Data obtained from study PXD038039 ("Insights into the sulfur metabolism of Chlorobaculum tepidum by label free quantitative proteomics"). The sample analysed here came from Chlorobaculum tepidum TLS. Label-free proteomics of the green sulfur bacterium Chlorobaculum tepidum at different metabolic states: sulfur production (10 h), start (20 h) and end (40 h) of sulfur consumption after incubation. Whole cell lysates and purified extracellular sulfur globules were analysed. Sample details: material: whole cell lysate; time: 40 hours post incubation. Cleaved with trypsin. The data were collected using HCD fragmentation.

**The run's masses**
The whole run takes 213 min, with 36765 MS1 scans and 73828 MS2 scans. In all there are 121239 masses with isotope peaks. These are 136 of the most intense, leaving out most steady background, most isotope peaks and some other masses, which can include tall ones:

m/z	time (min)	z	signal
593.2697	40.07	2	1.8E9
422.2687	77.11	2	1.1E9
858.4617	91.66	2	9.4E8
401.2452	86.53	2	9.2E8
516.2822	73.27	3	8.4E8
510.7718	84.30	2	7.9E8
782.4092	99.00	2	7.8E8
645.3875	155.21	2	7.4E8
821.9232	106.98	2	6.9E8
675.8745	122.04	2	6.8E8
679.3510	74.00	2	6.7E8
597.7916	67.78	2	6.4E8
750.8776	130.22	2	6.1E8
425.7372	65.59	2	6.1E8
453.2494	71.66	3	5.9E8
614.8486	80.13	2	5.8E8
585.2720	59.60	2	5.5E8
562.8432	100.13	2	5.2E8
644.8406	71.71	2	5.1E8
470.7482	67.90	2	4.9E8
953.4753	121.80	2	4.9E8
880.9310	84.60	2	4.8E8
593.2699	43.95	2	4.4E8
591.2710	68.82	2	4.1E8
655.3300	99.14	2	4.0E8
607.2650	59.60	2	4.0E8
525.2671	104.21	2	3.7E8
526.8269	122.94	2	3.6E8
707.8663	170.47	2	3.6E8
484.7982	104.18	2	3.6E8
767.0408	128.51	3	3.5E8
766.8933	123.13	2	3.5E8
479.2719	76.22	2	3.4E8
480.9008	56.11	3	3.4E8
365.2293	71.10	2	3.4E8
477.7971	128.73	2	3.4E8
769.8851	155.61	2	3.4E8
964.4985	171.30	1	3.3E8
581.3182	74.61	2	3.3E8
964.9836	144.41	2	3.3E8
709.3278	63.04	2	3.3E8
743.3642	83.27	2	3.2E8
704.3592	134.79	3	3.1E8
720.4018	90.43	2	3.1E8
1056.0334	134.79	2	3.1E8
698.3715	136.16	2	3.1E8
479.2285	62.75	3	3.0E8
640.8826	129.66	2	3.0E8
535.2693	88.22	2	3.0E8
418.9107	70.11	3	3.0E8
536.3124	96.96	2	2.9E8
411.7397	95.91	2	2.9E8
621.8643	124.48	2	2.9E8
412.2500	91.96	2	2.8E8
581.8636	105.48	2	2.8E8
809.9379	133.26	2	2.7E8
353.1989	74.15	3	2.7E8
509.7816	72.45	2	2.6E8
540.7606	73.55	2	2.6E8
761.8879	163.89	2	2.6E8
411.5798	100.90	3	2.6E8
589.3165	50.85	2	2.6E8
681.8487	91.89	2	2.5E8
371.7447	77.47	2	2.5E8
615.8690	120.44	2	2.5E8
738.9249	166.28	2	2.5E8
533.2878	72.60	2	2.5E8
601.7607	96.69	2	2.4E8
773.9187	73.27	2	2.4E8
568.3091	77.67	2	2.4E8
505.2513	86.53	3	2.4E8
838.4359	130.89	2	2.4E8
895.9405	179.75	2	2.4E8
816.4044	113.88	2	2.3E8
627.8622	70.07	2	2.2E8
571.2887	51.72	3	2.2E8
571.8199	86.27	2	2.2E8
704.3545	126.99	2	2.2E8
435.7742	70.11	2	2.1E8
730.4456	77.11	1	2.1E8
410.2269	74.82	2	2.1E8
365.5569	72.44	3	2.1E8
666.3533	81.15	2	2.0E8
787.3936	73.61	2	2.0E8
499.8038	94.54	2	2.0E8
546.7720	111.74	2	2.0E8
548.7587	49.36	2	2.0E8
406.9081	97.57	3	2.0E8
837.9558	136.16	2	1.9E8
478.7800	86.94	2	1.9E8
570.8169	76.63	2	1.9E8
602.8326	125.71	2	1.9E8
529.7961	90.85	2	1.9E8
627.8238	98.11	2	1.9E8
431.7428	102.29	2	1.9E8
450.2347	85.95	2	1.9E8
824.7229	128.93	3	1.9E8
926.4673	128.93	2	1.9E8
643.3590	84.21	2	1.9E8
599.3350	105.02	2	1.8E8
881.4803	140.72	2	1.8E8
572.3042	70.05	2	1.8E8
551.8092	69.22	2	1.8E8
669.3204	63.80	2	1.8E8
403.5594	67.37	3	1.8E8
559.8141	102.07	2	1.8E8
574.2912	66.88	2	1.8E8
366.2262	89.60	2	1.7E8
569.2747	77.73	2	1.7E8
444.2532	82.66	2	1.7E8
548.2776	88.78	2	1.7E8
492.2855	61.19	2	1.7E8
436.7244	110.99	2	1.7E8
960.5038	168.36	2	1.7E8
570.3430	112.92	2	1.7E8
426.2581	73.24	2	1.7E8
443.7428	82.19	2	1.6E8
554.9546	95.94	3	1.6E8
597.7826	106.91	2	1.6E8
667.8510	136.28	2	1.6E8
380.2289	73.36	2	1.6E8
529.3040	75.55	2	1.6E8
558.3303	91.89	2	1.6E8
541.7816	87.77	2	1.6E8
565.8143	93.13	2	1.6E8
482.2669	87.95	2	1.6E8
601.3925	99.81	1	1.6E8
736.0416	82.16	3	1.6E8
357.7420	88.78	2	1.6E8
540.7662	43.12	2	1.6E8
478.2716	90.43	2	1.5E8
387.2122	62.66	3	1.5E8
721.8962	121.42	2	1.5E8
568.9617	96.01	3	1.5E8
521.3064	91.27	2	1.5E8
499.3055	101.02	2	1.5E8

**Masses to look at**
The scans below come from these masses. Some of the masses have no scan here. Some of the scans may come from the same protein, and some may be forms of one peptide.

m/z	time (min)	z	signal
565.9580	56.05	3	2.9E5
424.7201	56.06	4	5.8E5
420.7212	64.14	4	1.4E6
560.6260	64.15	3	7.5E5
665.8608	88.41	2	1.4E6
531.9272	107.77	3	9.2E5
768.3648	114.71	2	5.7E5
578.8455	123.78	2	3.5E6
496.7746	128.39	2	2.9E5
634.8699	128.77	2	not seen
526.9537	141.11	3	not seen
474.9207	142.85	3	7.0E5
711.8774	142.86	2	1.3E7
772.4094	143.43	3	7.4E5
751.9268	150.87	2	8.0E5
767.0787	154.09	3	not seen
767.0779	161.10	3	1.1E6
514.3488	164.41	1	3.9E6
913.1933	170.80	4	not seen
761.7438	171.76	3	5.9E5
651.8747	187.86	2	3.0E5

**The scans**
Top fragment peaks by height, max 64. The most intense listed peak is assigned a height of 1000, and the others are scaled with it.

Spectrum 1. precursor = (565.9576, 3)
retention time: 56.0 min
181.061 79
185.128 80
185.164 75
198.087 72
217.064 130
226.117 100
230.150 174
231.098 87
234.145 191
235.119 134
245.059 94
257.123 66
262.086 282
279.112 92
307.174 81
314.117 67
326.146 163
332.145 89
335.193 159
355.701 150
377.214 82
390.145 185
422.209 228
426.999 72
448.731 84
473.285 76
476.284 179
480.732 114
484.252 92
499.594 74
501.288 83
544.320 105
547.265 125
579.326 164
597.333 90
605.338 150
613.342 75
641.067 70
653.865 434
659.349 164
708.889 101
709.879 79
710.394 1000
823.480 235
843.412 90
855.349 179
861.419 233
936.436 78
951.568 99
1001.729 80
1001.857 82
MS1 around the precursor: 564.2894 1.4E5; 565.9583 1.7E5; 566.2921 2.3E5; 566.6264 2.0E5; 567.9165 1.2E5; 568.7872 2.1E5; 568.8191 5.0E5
Sequence: M[Oxidation]NQPSGNKLPHVTTR
Assignment confidence: 0.99
Fragment matches: 198.087 b_2-CH4SO, 226.117 int QP, 235.119 int PH, 245.059 b_2-NH3, 262.086 b_2, 307.174 y_5 2+, 326.146 b_3-CH4SO, 355.701 y_6 2+, 377.214 y_3, 390.145 b_3, 476.284 y_4, 484.252 int PSGNK, 597.333 int PSGNKL, 605.338 y_11 2+, 613.342 y_5, 653.865 y_12 2+, 708.889 y_13-H2O 2+, 710.394 y_6, 823.480 y_7, 951.568 y_8

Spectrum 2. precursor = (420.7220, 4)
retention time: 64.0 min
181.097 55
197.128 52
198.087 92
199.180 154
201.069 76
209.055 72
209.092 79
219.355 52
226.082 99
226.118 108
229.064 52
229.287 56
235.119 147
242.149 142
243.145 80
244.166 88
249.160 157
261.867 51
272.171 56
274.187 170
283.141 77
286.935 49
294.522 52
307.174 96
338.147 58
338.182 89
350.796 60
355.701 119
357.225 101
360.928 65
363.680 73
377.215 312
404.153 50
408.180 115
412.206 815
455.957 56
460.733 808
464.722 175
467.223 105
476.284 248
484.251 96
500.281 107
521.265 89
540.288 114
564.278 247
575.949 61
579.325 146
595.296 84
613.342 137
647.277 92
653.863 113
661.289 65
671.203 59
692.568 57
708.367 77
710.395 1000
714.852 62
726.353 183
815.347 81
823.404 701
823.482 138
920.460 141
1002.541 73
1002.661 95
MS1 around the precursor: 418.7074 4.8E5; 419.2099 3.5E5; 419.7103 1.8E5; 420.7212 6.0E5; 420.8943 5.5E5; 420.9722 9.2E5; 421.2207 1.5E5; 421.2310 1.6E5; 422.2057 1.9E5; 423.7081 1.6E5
Relative to scan 1, the neutral mass is about 15.99 Da lighter. Recurring here: scan 1's y_3, y_4, y_5, y_5 2+, y_6, y_6 2+, y_7 and y_12 2+.
Sequence: MNQPSGNKLPHVTTR
Assignment confidence: 0.90
Fragment matches: 229.064 b_2-NH3, 307.174 y_5 2+, 338.182 int HVT, 355.701 y_6 2+, 377.215 y_3, 476.284 y_4, 484.251 int PSGNK, 613.342 y_5, 653.863 y_12 2+, 710.395 y_6, 823.482 y_7

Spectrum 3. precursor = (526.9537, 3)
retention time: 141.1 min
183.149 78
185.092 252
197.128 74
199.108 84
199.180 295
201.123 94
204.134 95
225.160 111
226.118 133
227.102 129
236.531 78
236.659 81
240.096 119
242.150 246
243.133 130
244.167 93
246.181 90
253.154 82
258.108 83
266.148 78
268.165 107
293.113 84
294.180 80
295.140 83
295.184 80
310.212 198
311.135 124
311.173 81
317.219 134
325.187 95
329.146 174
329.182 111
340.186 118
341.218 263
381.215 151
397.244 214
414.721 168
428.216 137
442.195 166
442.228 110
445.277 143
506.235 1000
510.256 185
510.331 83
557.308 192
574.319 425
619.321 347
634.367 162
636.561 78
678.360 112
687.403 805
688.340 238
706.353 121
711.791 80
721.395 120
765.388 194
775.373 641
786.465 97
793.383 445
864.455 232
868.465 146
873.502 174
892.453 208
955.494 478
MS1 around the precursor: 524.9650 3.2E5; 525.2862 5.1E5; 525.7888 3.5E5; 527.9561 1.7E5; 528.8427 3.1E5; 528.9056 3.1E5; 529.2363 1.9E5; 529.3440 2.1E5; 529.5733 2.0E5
Sequence: RYADLSSVIEQAVK
Assignment confidence: 0.99
Fragment matches: 201.123 int LS, 240.096 int EQ-H2O, 243.133 int IE, 246.181 y_2, 258.108 int EQ, 311.135 int EQA-H2O, 317.219 y_3, 329.146 int EQA, 428.216 int EQAV, 442.228 int IEQA, 445.277 y_4, 506.235 b_4, 574.319 y_5, 619.321 b_5, 678.360 a_6, 687.403 y_6, 688.340 b_6-H2O, 706.353 b_6, 765.388 a_7, 775.373 b_7-H2O, 786.465 y_7, 793.383 b_7, 864.455 a_8, 873.502 y_8, 892.453 b_8

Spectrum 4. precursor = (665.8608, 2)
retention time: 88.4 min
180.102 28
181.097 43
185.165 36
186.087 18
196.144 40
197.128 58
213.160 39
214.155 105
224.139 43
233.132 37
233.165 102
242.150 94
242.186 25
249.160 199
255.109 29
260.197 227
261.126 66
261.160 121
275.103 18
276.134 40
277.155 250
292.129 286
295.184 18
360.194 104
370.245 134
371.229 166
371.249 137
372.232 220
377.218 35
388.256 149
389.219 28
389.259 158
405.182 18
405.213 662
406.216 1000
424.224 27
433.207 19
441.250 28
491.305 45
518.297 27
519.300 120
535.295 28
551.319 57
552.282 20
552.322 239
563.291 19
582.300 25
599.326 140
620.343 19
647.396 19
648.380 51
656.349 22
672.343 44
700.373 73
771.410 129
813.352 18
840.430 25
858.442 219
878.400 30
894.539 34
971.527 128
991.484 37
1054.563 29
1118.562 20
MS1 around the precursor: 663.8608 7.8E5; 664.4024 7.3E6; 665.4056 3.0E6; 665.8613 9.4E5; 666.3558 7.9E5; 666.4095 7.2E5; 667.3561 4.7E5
Sequence: VLM[Oxidation]LSATPVNNR
Assignment confidence: 0.90
Fragment matches: 185.165 a_2, 213.160 b_2, 360.194 b_3, 582.300 y_5-NH3, 599.326 y_5, 700.373 y_6, 771.410 y_7, 840.430 y_8-H2O, 858.442 y_8, 971.527 y_9, 1054.563 y_10-CH4SO, 1118.562 y_10

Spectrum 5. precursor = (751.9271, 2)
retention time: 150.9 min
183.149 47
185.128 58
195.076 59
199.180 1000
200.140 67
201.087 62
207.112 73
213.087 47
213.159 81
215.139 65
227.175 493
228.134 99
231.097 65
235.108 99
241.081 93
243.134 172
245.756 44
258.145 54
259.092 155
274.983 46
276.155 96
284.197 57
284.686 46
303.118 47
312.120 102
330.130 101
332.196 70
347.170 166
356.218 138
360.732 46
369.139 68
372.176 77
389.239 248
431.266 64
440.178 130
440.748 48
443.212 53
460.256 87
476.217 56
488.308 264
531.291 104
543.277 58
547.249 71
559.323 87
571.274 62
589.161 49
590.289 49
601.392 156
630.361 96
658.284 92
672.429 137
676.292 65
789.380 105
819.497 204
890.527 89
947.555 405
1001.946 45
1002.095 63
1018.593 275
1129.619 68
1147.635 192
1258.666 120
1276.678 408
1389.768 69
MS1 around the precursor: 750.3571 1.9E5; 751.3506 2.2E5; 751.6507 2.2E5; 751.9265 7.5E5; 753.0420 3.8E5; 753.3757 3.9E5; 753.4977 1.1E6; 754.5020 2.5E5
Sequence: IIEEAGAFAIVLEK
Assignment confidence: 0.99
Fragment matches: 185.128 int AI, 199.180 a_2, 201.087 int EA, 213.159 int IV, 215.139 int IE-CO, 227.175 b_2, 231.097 int EE-CO, 241.081 int EE-H2O, 243.134 int IE, 258.145 y_2-H2O, 259.092 int EE, 276.155 y_2, 284.197 int AIV, 312.120 int EEA-H2O, 330.130 int EEA, 332.196 int FAI, 347.170 int AGAF, 356.218 b_3, 372.176 int IEE, 389.239 y_3, 431.266 int FAIV, 443.212 int IEEA, 488.308 y_4, 601.392 y_5, 672.429 y_6, 819.497 y_7, 890.527 y_8, 947.555 y_9, 1018.593 y_10, 1129.619 y_11-H2O, 1147.635 y_11, 1258.666 y_12-H2O, 1276.678 y_12, 1389.768 y_13

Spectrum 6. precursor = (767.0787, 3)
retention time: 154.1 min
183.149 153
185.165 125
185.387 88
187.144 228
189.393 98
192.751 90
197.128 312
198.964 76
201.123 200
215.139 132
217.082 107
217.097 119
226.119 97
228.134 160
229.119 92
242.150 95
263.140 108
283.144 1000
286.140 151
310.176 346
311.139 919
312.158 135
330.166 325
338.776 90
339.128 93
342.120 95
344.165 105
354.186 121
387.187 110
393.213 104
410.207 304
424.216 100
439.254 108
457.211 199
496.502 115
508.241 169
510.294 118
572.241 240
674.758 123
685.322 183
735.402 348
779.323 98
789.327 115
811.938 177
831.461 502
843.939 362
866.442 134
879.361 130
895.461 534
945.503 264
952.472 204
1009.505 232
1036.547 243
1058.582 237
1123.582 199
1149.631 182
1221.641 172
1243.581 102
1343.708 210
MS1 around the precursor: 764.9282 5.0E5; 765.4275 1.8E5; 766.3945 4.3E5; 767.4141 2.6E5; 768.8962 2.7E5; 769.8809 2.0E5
Sequence: ITDIGIPVM[Oxidation]GHLGLMPQSIYK
Assignment confidence: 0.99
Fragment matches: 187.144 a_2, 197.128 b_2-H2O, 215.139 b_2, 286.140 int DIG, 310.176 y_2, 312.158 b_3-H2O, 330.166 b_3, 342.120 int M[Oxidation]GH, 344.165 int PVM[Oxidation], 387.187 int TDIG, 510.294 y_4, 735.402 y_6, 811.938 y_15-CH4SO 2+, 843.939 y_15 2+, 866.442 y_7, 895.461 b_17 2+, 1036.547 y_9, 1149.631 y_10, 1343.708 y_12
Apparently also in the isolation window: FYVLNPIIDYM[Oxidation]K (2+, m/z 766.40): 311.139 b_2, 410.207 b_3, 457.211 y_3, 572.241 y_4, 685.322 y_5, 1009.505 y_8

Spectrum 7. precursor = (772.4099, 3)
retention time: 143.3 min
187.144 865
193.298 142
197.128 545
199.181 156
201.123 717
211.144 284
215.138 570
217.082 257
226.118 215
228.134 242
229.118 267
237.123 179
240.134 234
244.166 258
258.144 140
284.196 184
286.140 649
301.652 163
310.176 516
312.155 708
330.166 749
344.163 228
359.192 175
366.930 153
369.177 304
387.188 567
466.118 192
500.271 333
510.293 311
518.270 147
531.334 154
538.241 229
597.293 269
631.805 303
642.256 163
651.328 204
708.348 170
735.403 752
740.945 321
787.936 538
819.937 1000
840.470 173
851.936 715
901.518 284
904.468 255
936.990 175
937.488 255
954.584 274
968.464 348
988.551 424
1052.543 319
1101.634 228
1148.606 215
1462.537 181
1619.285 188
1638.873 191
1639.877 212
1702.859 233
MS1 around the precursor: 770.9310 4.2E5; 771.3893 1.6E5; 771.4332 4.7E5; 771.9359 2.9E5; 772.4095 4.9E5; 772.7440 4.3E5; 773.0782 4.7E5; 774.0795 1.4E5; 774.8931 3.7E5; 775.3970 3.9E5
Compared with scan 6, this peptide measures about 15.99 Da heavier. Recurring here: that scan's b_2, b_3, y_2, y_4 and y_6. Moved by the same mass, divided by the ion's charge: that scan's y_9 to 1052.543, y_15 2+ to 851.936.
Sequence: ITDIGIPVM[Oxidation]GHLGLM[Oxidation]PQSIYK
Assignment confidence: 0.90
Fragment matches: 187.144 a_2, 197.128 b_2-H2O, 215.138 b_2, 284.196 int IGI, 286.140 int DIG, 310.176 y_2, 312.155 b_3-H2O, 330.166 b_3, 344.163 int PVM[Oxidation], 387.188 int TDIG, 500.271 b_5, 510.293 y_4, 538.241 int PVM[Oxidation]GH, 651.328 int PVM[Oxidation]GHL, 735.403 y_6, 819.937 y_15-CH4SO 2+, 851.936 y_15 2+, 936.990 y_17 2+, 937.488 y_17 2+ isotope, 988.551 y_9-CH4SO, 1052.543 y_9, 1101.634 y_10-CH4SO, 1148.606 y_10-NH3, 1638.873 y_15-CH4SO, 1639.877 y_15-CH4SO isotope, 1702.859 y_15

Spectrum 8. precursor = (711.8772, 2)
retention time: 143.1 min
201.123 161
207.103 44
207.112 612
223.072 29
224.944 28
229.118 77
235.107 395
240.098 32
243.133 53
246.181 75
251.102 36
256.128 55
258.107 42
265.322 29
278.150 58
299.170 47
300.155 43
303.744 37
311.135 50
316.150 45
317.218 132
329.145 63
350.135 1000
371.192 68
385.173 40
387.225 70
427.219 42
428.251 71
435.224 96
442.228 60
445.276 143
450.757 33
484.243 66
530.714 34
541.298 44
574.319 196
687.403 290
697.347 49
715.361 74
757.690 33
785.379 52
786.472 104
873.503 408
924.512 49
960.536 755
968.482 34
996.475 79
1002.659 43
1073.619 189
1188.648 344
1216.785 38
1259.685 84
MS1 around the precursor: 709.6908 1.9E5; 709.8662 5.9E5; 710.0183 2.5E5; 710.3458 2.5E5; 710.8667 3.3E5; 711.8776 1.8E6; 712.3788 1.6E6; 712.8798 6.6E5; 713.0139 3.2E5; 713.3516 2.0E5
Relative to scan 3, the neutral mass is about 156.10 Da lighter. Shared peaks include scan 3's y_2, y_3, y_4, y_5, y_6, y_7 and y_8. Shifted by that mass: that scan's b_4 to 350.135 (b_3 here).
Sequence: YADLSSVIEQAVK
Assignment confidence: 0.99
Fragment matches: 201.123 int LS, 207.112 a_2, 229.118 int DL, 235.107 b_2, 240.098 int EQ-H2O, 243.133 int IE, 246.181 y_2, 258.107 int EQ, 299.170 int QAV, 300.155 int ADL, 311.135 int EQA-H2O, 316.150 int DLS, 317.218 y_3, 329.145 int EQA, 350.135 b_3, 371.192 int IEQ, 387.225 int LSSV, 428.251 y_4-NH3, 442.228 int IEQA, 445.276 y_4, 574.319 y_5, 687.403 y_6, 786.472 y_7, 873.503 y_8, 960.536 y_9, 1073.619 y_10, 1188.648 y_11, 1259.685 y_12

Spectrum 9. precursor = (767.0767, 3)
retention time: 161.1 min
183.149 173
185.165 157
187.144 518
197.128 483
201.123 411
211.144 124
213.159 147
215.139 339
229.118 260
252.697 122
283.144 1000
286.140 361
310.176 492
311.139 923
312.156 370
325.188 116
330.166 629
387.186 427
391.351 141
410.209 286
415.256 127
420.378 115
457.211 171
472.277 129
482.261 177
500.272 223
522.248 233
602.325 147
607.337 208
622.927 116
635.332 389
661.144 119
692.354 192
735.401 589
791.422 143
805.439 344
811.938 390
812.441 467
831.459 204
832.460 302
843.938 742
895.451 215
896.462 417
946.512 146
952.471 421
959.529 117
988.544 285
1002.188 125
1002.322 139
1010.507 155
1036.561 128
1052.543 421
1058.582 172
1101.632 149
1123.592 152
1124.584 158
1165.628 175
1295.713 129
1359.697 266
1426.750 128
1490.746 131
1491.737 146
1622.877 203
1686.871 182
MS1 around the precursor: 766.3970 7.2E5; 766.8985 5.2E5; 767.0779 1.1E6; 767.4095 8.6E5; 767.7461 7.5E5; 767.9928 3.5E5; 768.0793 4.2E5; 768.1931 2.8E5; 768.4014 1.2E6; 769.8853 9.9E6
The same precursor as scan 6, but 7 min later. A modification may sit on another residue here, which would move the fragments between the two sites. Recurring here: that scan's b_2, b_3, y_2, y_6 and y_15 2+.
Sequence: ITDIGIPVMGHLGLM[Oxidation]PQSIYK
Assignment confidence: 0.99
Fragment matches: 187.144 a_2, 197.128 b_2-H2O, 215.139 b_2, 286.140 int DIG, 310.176 y_2, 312.156 b_3-H2O, 330.166 b_3, 387.186 int TDIG, 472.277 a_5, 482.261 b_5-H2O, 500.272 b_5, 522.248 int PVMGH, 635.332 int PVMGHL, 735.401 y_6, 811.938 y_15-CH4SO 2+, 812.441 y_15-CH4SO 2+ isotope, 843.938 y_15 2+, 988.544 y_9-CH4SO, 1052.543 y_9, 1101.632 y_10-CH4SO, 1165.628 y_10, 1295.713 y_12-CH4SO, 1359.697 y_12, 1426.750 y_13-CH4SO, 1490.746 y_13, 1491.737 y_13 isotope, 1622.877 y_15-CH4SO, 1686.871 y_15

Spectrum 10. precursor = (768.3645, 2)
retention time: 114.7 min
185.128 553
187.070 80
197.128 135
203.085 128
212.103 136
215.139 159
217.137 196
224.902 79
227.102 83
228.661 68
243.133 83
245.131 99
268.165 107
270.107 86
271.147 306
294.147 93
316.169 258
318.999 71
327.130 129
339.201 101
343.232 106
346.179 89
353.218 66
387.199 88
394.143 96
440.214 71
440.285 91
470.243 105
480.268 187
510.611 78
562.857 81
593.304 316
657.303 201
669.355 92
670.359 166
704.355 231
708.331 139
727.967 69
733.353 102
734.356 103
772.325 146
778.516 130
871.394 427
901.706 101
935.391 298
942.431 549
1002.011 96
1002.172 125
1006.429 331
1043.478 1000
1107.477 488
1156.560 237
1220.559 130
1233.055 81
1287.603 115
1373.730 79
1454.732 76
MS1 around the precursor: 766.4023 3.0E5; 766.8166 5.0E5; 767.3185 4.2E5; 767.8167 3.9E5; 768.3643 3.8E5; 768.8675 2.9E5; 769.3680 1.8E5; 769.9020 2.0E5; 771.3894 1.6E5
Sequence: IAMLTAYDYTM[Oxidation]AR
Assignment confidence: 0.99
Fragment matches: 185.128 b_2, 316.169 b_3, 346.179 int MLT, 593.304 y_5-CH4SO, 657.303 y_5, 708.331 y_6-CH4SO, 772.325 y_6, 871.394 y_7-CH4SO, 935.391 y_7, 942.431 y_8-CH4SO, 1006.429 y_8, 1043.478 y_9-CH4SO, 1107.477 y_9, 1156.560 y_10-CH4SO, 1220.559 y_10, 1287.603 y_11-CH4SO

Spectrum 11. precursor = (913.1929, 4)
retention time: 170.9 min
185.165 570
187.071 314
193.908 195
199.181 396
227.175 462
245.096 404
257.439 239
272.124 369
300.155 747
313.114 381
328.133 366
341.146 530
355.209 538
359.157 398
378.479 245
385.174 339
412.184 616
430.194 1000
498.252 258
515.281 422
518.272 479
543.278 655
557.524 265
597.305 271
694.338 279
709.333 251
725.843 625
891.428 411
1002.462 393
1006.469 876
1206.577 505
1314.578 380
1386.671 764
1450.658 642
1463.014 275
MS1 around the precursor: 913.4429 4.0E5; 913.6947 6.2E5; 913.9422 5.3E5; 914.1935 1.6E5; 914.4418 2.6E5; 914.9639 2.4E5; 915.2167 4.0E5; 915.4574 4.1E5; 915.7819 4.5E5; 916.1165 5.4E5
Sequence: SGVDAILVGDSASNVFAGHSTTLPM[Oxidation]TVDEMIYHAK
Assignment confidence: 0.90
Fragment matches: 187.071 int DA, 199.181 int IL-CO, 227.175 int IL, 245.096 int PM[Oxidation], 272.124 int GVD, 300.155 int DAI, 341.146 b_4-H2O, 355.209 y_3, 359.157 b_4, 412.184 b_5-H2O, 430.194 b_5, 515.281 a_6, 518.272 y_4, 543.278 b_6, 725.843 y_12 2+, 1006.469 y_8, 1206.577 y_10, 1386.671 y_12-CH4SO, 1450.658 y_12

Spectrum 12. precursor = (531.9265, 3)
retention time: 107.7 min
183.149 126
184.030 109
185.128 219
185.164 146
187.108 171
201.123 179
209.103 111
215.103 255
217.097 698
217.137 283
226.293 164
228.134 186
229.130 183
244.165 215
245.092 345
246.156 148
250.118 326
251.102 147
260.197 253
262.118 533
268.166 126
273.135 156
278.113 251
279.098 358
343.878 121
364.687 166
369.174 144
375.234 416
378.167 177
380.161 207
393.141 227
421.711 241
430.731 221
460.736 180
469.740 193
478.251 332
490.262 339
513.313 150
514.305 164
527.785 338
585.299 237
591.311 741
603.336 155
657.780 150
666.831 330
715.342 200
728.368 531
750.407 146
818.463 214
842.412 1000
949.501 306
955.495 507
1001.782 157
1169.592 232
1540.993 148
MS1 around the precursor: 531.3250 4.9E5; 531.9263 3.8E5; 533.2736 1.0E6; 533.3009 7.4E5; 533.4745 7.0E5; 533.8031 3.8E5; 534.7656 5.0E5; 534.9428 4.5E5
Sequence: FNYDVLNHTDLSR
Assignment confidence: 0.99
Fragment matches: 187.108 int DV-CO, 201.123 int LS, 215.103 int DV, 228.134 int LN, 245.092 b_2-NH3, 250.118 int NY-CO, 251.102 int YD-CO, 262.118 b_2, 278.113 int NY, 279.098 int YD, 364.687 y_6 2+, 375.234 y_3, 378.167 int YDV, 393.141 int NYD, 421.711 y_7 2+, 469.740 y_8-NH3 2+, 478.251 y_8 2+, 490.262 y_4, 527.785 y_9 2+, 585.299 y_10 2+, 591.311 y_5, 666.831 y_11 2+, 715.342 y_12-NH3 2+, 728.368 y_6, 842.412 y_7, 955.495 y_8, 1169.592 y_10

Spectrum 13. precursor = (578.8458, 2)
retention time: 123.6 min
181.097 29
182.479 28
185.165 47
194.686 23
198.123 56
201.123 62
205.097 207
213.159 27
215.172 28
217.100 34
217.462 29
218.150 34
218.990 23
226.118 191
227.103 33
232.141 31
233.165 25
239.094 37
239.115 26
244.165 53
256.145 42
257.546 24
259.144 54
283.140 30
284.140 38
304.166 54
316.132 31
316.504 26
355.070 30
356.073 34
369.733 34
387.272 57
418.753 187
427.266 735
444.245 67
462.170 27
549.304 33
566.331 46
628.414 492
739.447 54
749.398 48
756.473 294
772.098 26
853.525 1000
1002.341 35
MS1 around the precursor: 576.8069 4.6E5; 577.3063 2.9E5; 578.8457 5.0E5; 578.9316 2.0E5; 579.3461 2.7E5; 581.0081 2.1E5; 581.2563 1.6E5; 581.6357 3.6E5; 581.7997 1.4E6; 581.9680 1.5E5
Sequence: FGVPQGALVIR
Assignment confidence: 0.99
Fragment matches: 185.165 int LV-CO, 198.123 int PQ-CO, 205.097 b_2, 213.159 int LV, 226.118 int PQ, 283.140 int PQG, 304.166 b_3, 387.272 y_3, 418.753 y_8-NH3 2+, 427.266 y_8 2+, 566.331 int PQGALV, 628.414 y_6, 739.447 y_7-NH3, 756.473 y_7, 853.525 y_8

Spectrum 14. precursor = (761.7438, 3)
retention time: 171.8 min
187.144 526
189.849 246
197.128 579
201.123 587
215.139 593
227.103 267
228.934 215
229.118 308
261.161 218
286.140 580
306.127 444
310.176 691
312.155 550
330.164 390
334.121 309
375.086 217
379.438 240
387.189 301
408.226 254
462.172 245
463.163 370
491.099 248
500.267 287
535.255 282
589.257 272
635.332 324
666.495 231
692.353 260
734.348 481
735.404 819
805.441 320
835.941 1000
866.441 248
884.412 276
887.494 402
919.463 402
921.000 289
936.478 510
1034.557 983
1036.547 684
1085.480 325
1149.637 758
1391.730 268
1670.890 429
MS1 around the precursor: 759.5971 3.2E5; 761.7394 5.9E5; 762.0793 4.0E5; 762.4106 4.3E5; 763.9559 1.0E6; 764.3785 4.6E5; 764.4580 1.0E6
Compared with scan 9, this peptide measures about 16.00 Da lighter. The peaks in common include that scan's b_2, b_3, b_5, y_2 and y_6. Shifted by that mass, divided by the ion's charge: that scan's y_9 to 1036.547, y_10 to 1149.637, y_15 to 1670.890, y_15 2+ to 835.941.
Sequence: ITDIGIPVMGHLGLMPQSIYK
Assignment confidence: 0.99
Fragment matches: 187.144 a_2, 197.128 b_2-H2O, 201.123 int SI, 215.139 b_2, 229.118 int DI, 286.140 int DIG, 310.176 y_2, 312.155 b_3-H2O, 330.164 b_3, 387.189 int TDIG, 500.267 b_5, 635.332 y_11-NH3 2+, 735.404 y_6, 835.941 y_15 2+, 866.441 y_7, 921.000 y_17 2+, 1036.547 y_9, 1149.637 y_10, 1670.890 y_15

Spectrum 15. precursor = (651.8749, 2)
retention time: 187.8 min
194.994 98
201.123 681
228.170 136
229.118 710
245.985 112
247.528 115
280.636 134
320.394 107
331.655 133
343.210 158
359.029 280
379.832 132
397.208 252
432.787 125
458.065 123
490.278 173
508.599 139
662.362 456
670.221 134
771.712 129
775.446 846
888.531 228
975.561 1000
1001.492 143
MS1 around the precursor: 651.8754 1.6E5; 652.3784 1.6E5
Sequence: DLVSILTAFAPR
Assignment confidence: 0.99
Fragment matches: 201.123 a_2, 229.118 b_2, 343.210 y_3, 397.208 b_4-H2O, 490.278 y_4, 662.362 y_6, 775.446 y_7, 888.531 y_8, 975.561 y_9

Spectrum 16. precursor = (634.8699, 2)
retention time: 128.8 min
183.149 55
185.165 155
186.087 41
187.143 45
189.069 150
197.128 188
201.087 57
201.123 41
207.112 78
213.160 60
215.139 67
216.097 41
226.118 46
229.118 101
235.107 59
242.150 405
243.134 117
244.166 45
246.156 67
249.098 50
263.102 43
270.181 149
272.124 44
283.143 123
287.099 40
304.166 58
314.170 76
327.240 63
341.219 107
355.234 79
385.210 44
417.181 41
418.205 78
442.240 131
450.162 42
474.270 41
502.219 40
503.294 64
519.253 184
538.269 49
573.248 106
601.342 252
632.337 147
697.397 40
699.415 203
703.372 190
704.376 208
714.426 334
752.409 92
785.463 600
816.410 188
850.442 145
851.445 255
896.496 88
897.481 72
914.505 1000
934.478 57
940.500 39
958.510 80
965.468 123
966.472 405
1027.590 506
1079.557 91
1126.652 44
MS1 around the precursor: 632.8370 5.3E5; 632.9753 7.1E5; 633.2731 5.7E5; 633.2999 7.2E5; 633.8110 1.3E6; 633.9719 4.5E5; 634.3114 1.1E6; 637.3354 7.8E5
Sequence: AAVIEALNQIAR
Assignment confidence: 0.99
Fragment matches: 185.165 int VI-CO, 201.087 int EA, 213.160 int VI, 215.139 int IE-CO, 242.150 b_3, 243.134 int IE, 246.156 y_2, 314.170 int IEA, 327.240 a_4, 355.234 b_4, 601.342 y_5, 697.397 y_6-NH3, 714.426 y_6, 785.463 y_7, 896.496 y_8-H2O, 897.481 y_8-NH3, 914.505 y_8, 1027.590 y_9, 1126.652 y_10
Apparently also in the isolation window: GMIDFAITGADR (2+, m/z 633.81): 189.069 b_2, 417.181 b_4, 418.205 y_4, 519.253 y_5, 632.337 y_6, 703.372 y_7, 850.442 y_8, 965.468 y_9

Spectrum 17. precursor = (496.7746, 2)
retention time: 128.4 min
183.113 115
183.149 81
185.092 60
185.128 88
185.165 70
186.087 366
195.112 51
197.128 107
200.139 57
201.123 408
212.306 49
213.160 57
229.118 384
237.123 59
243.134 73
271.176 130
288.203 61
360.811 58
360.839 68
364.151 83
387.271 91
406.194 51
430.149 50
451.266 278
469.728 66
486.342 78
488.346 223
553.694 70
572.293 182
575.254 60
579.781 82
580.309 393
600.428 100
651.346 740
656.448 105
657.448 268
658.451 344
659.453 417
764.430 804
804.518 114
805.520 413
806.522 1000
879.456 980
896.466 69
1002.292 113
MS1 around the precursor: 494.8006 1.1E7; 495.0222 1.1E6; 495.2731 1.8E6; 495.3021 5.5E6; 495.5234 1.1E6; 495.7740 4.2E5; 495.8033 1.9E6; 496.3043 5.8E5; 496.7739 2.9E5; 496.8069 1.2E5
Sequence: IDLAEYLR
Assignment confidence: 0.99
Fragment matches: 185.128 int LA, 201.123 a_2, 229.118 b_2, 271.176 y_2-NH3, 288.203 y_2, 364.151 int AEY, 451.266 y_3, 580.309 y_4, 651.346 y_5, 764.430 y_6, 879.456 y_7

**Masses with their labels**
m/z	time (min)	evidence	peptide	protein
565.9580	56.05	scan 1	M[Oxidation]NQPSGNKLPHVTTR	panB
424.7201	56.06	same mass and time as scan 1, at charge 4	M[Oxidation]NQPSGNKLPHVTTR	panB
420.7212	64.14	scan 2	MNQPSGNKLPHVTTR	panB
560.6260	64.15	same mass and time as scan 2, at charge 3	MNQPSGNKLPHVTTR	panB
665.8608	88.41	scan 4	VLM[Oxidation]LSATPVNNR	DNA-dependent ATPase, SNF2 family protein (Q8KDY8)
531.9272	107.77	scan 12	FNYDVLNHTDLSR	DNA-dependent ATPase, SNF2 family protein (Q8KDY8)
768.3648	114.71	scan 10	IAMLTAYDYTM[Oxidation]AR	panB
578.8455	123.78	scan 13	FGVPQGALVIR	DNA-dependent ATPase, SNF2 family protein (Q8KDY8)
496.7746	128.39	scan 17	IDLAEYLR	DNA-dependent ATPase, SNF2 family protein (Q8KDY8)
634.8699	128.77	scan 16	AAVIEALNQIAR	DNA-dependent ATPase, SNF2 family protein (Q8KDY8)
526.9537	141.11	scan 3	RYADLSSVIEQAVK	panB
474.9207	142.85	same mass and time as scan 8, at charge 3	YADLSSVIEQAVK	panB
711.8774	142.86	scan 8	YADLSSVIEQAVK	panB
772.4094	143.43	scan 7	ITDIGIPVM[Oxidation]GHLGLM[Oxidation]PQSIYK	panB
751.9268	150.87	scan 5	IIEEAGAFAIVLEK	panB
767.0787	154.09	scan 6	ITDIGIPVM[Oxidation]GHLGLMPQSIYK	panB
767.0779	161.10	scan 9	ITDIGIPVMGHLGLM[Oxidation]PQSIYK	panB
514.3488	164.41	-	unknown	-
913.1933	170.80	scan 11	SGVDAILVGDSASNVFAGHSTTLPM[Oxidation]TVDEMIYHAK	panB
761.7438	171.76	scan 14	ITDIGIPVMGHLGLMPQSIYK	panB
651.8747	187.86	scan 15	DLVSILTAFAPR	DNA-dependent ATPase, SNF2 family protein (Q8KDY8)

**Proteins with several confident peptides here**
- Scans 1, 2, 3, 5, 6, 7, 8, 9, 10, 11 and 14: 7 peptides of 3-methyl-2-oxobutanoate hydroxymethyltransferase (panB, Q8KCS2). These scans cover residues 1-15, 27-39, 44-78, 140-160, 183-196 and 246-259 of its 277 residues.
- Scans 4, 12, 13, 15, 16 and 17: 6 peptides of DNA-dependent ATPase, SNF2 family protein (CT0906, Q8KDY8). These scans cover residues 101-111, 174-185, 307-319, 378-389, 735-746 and 896-903 of its 1067 residues.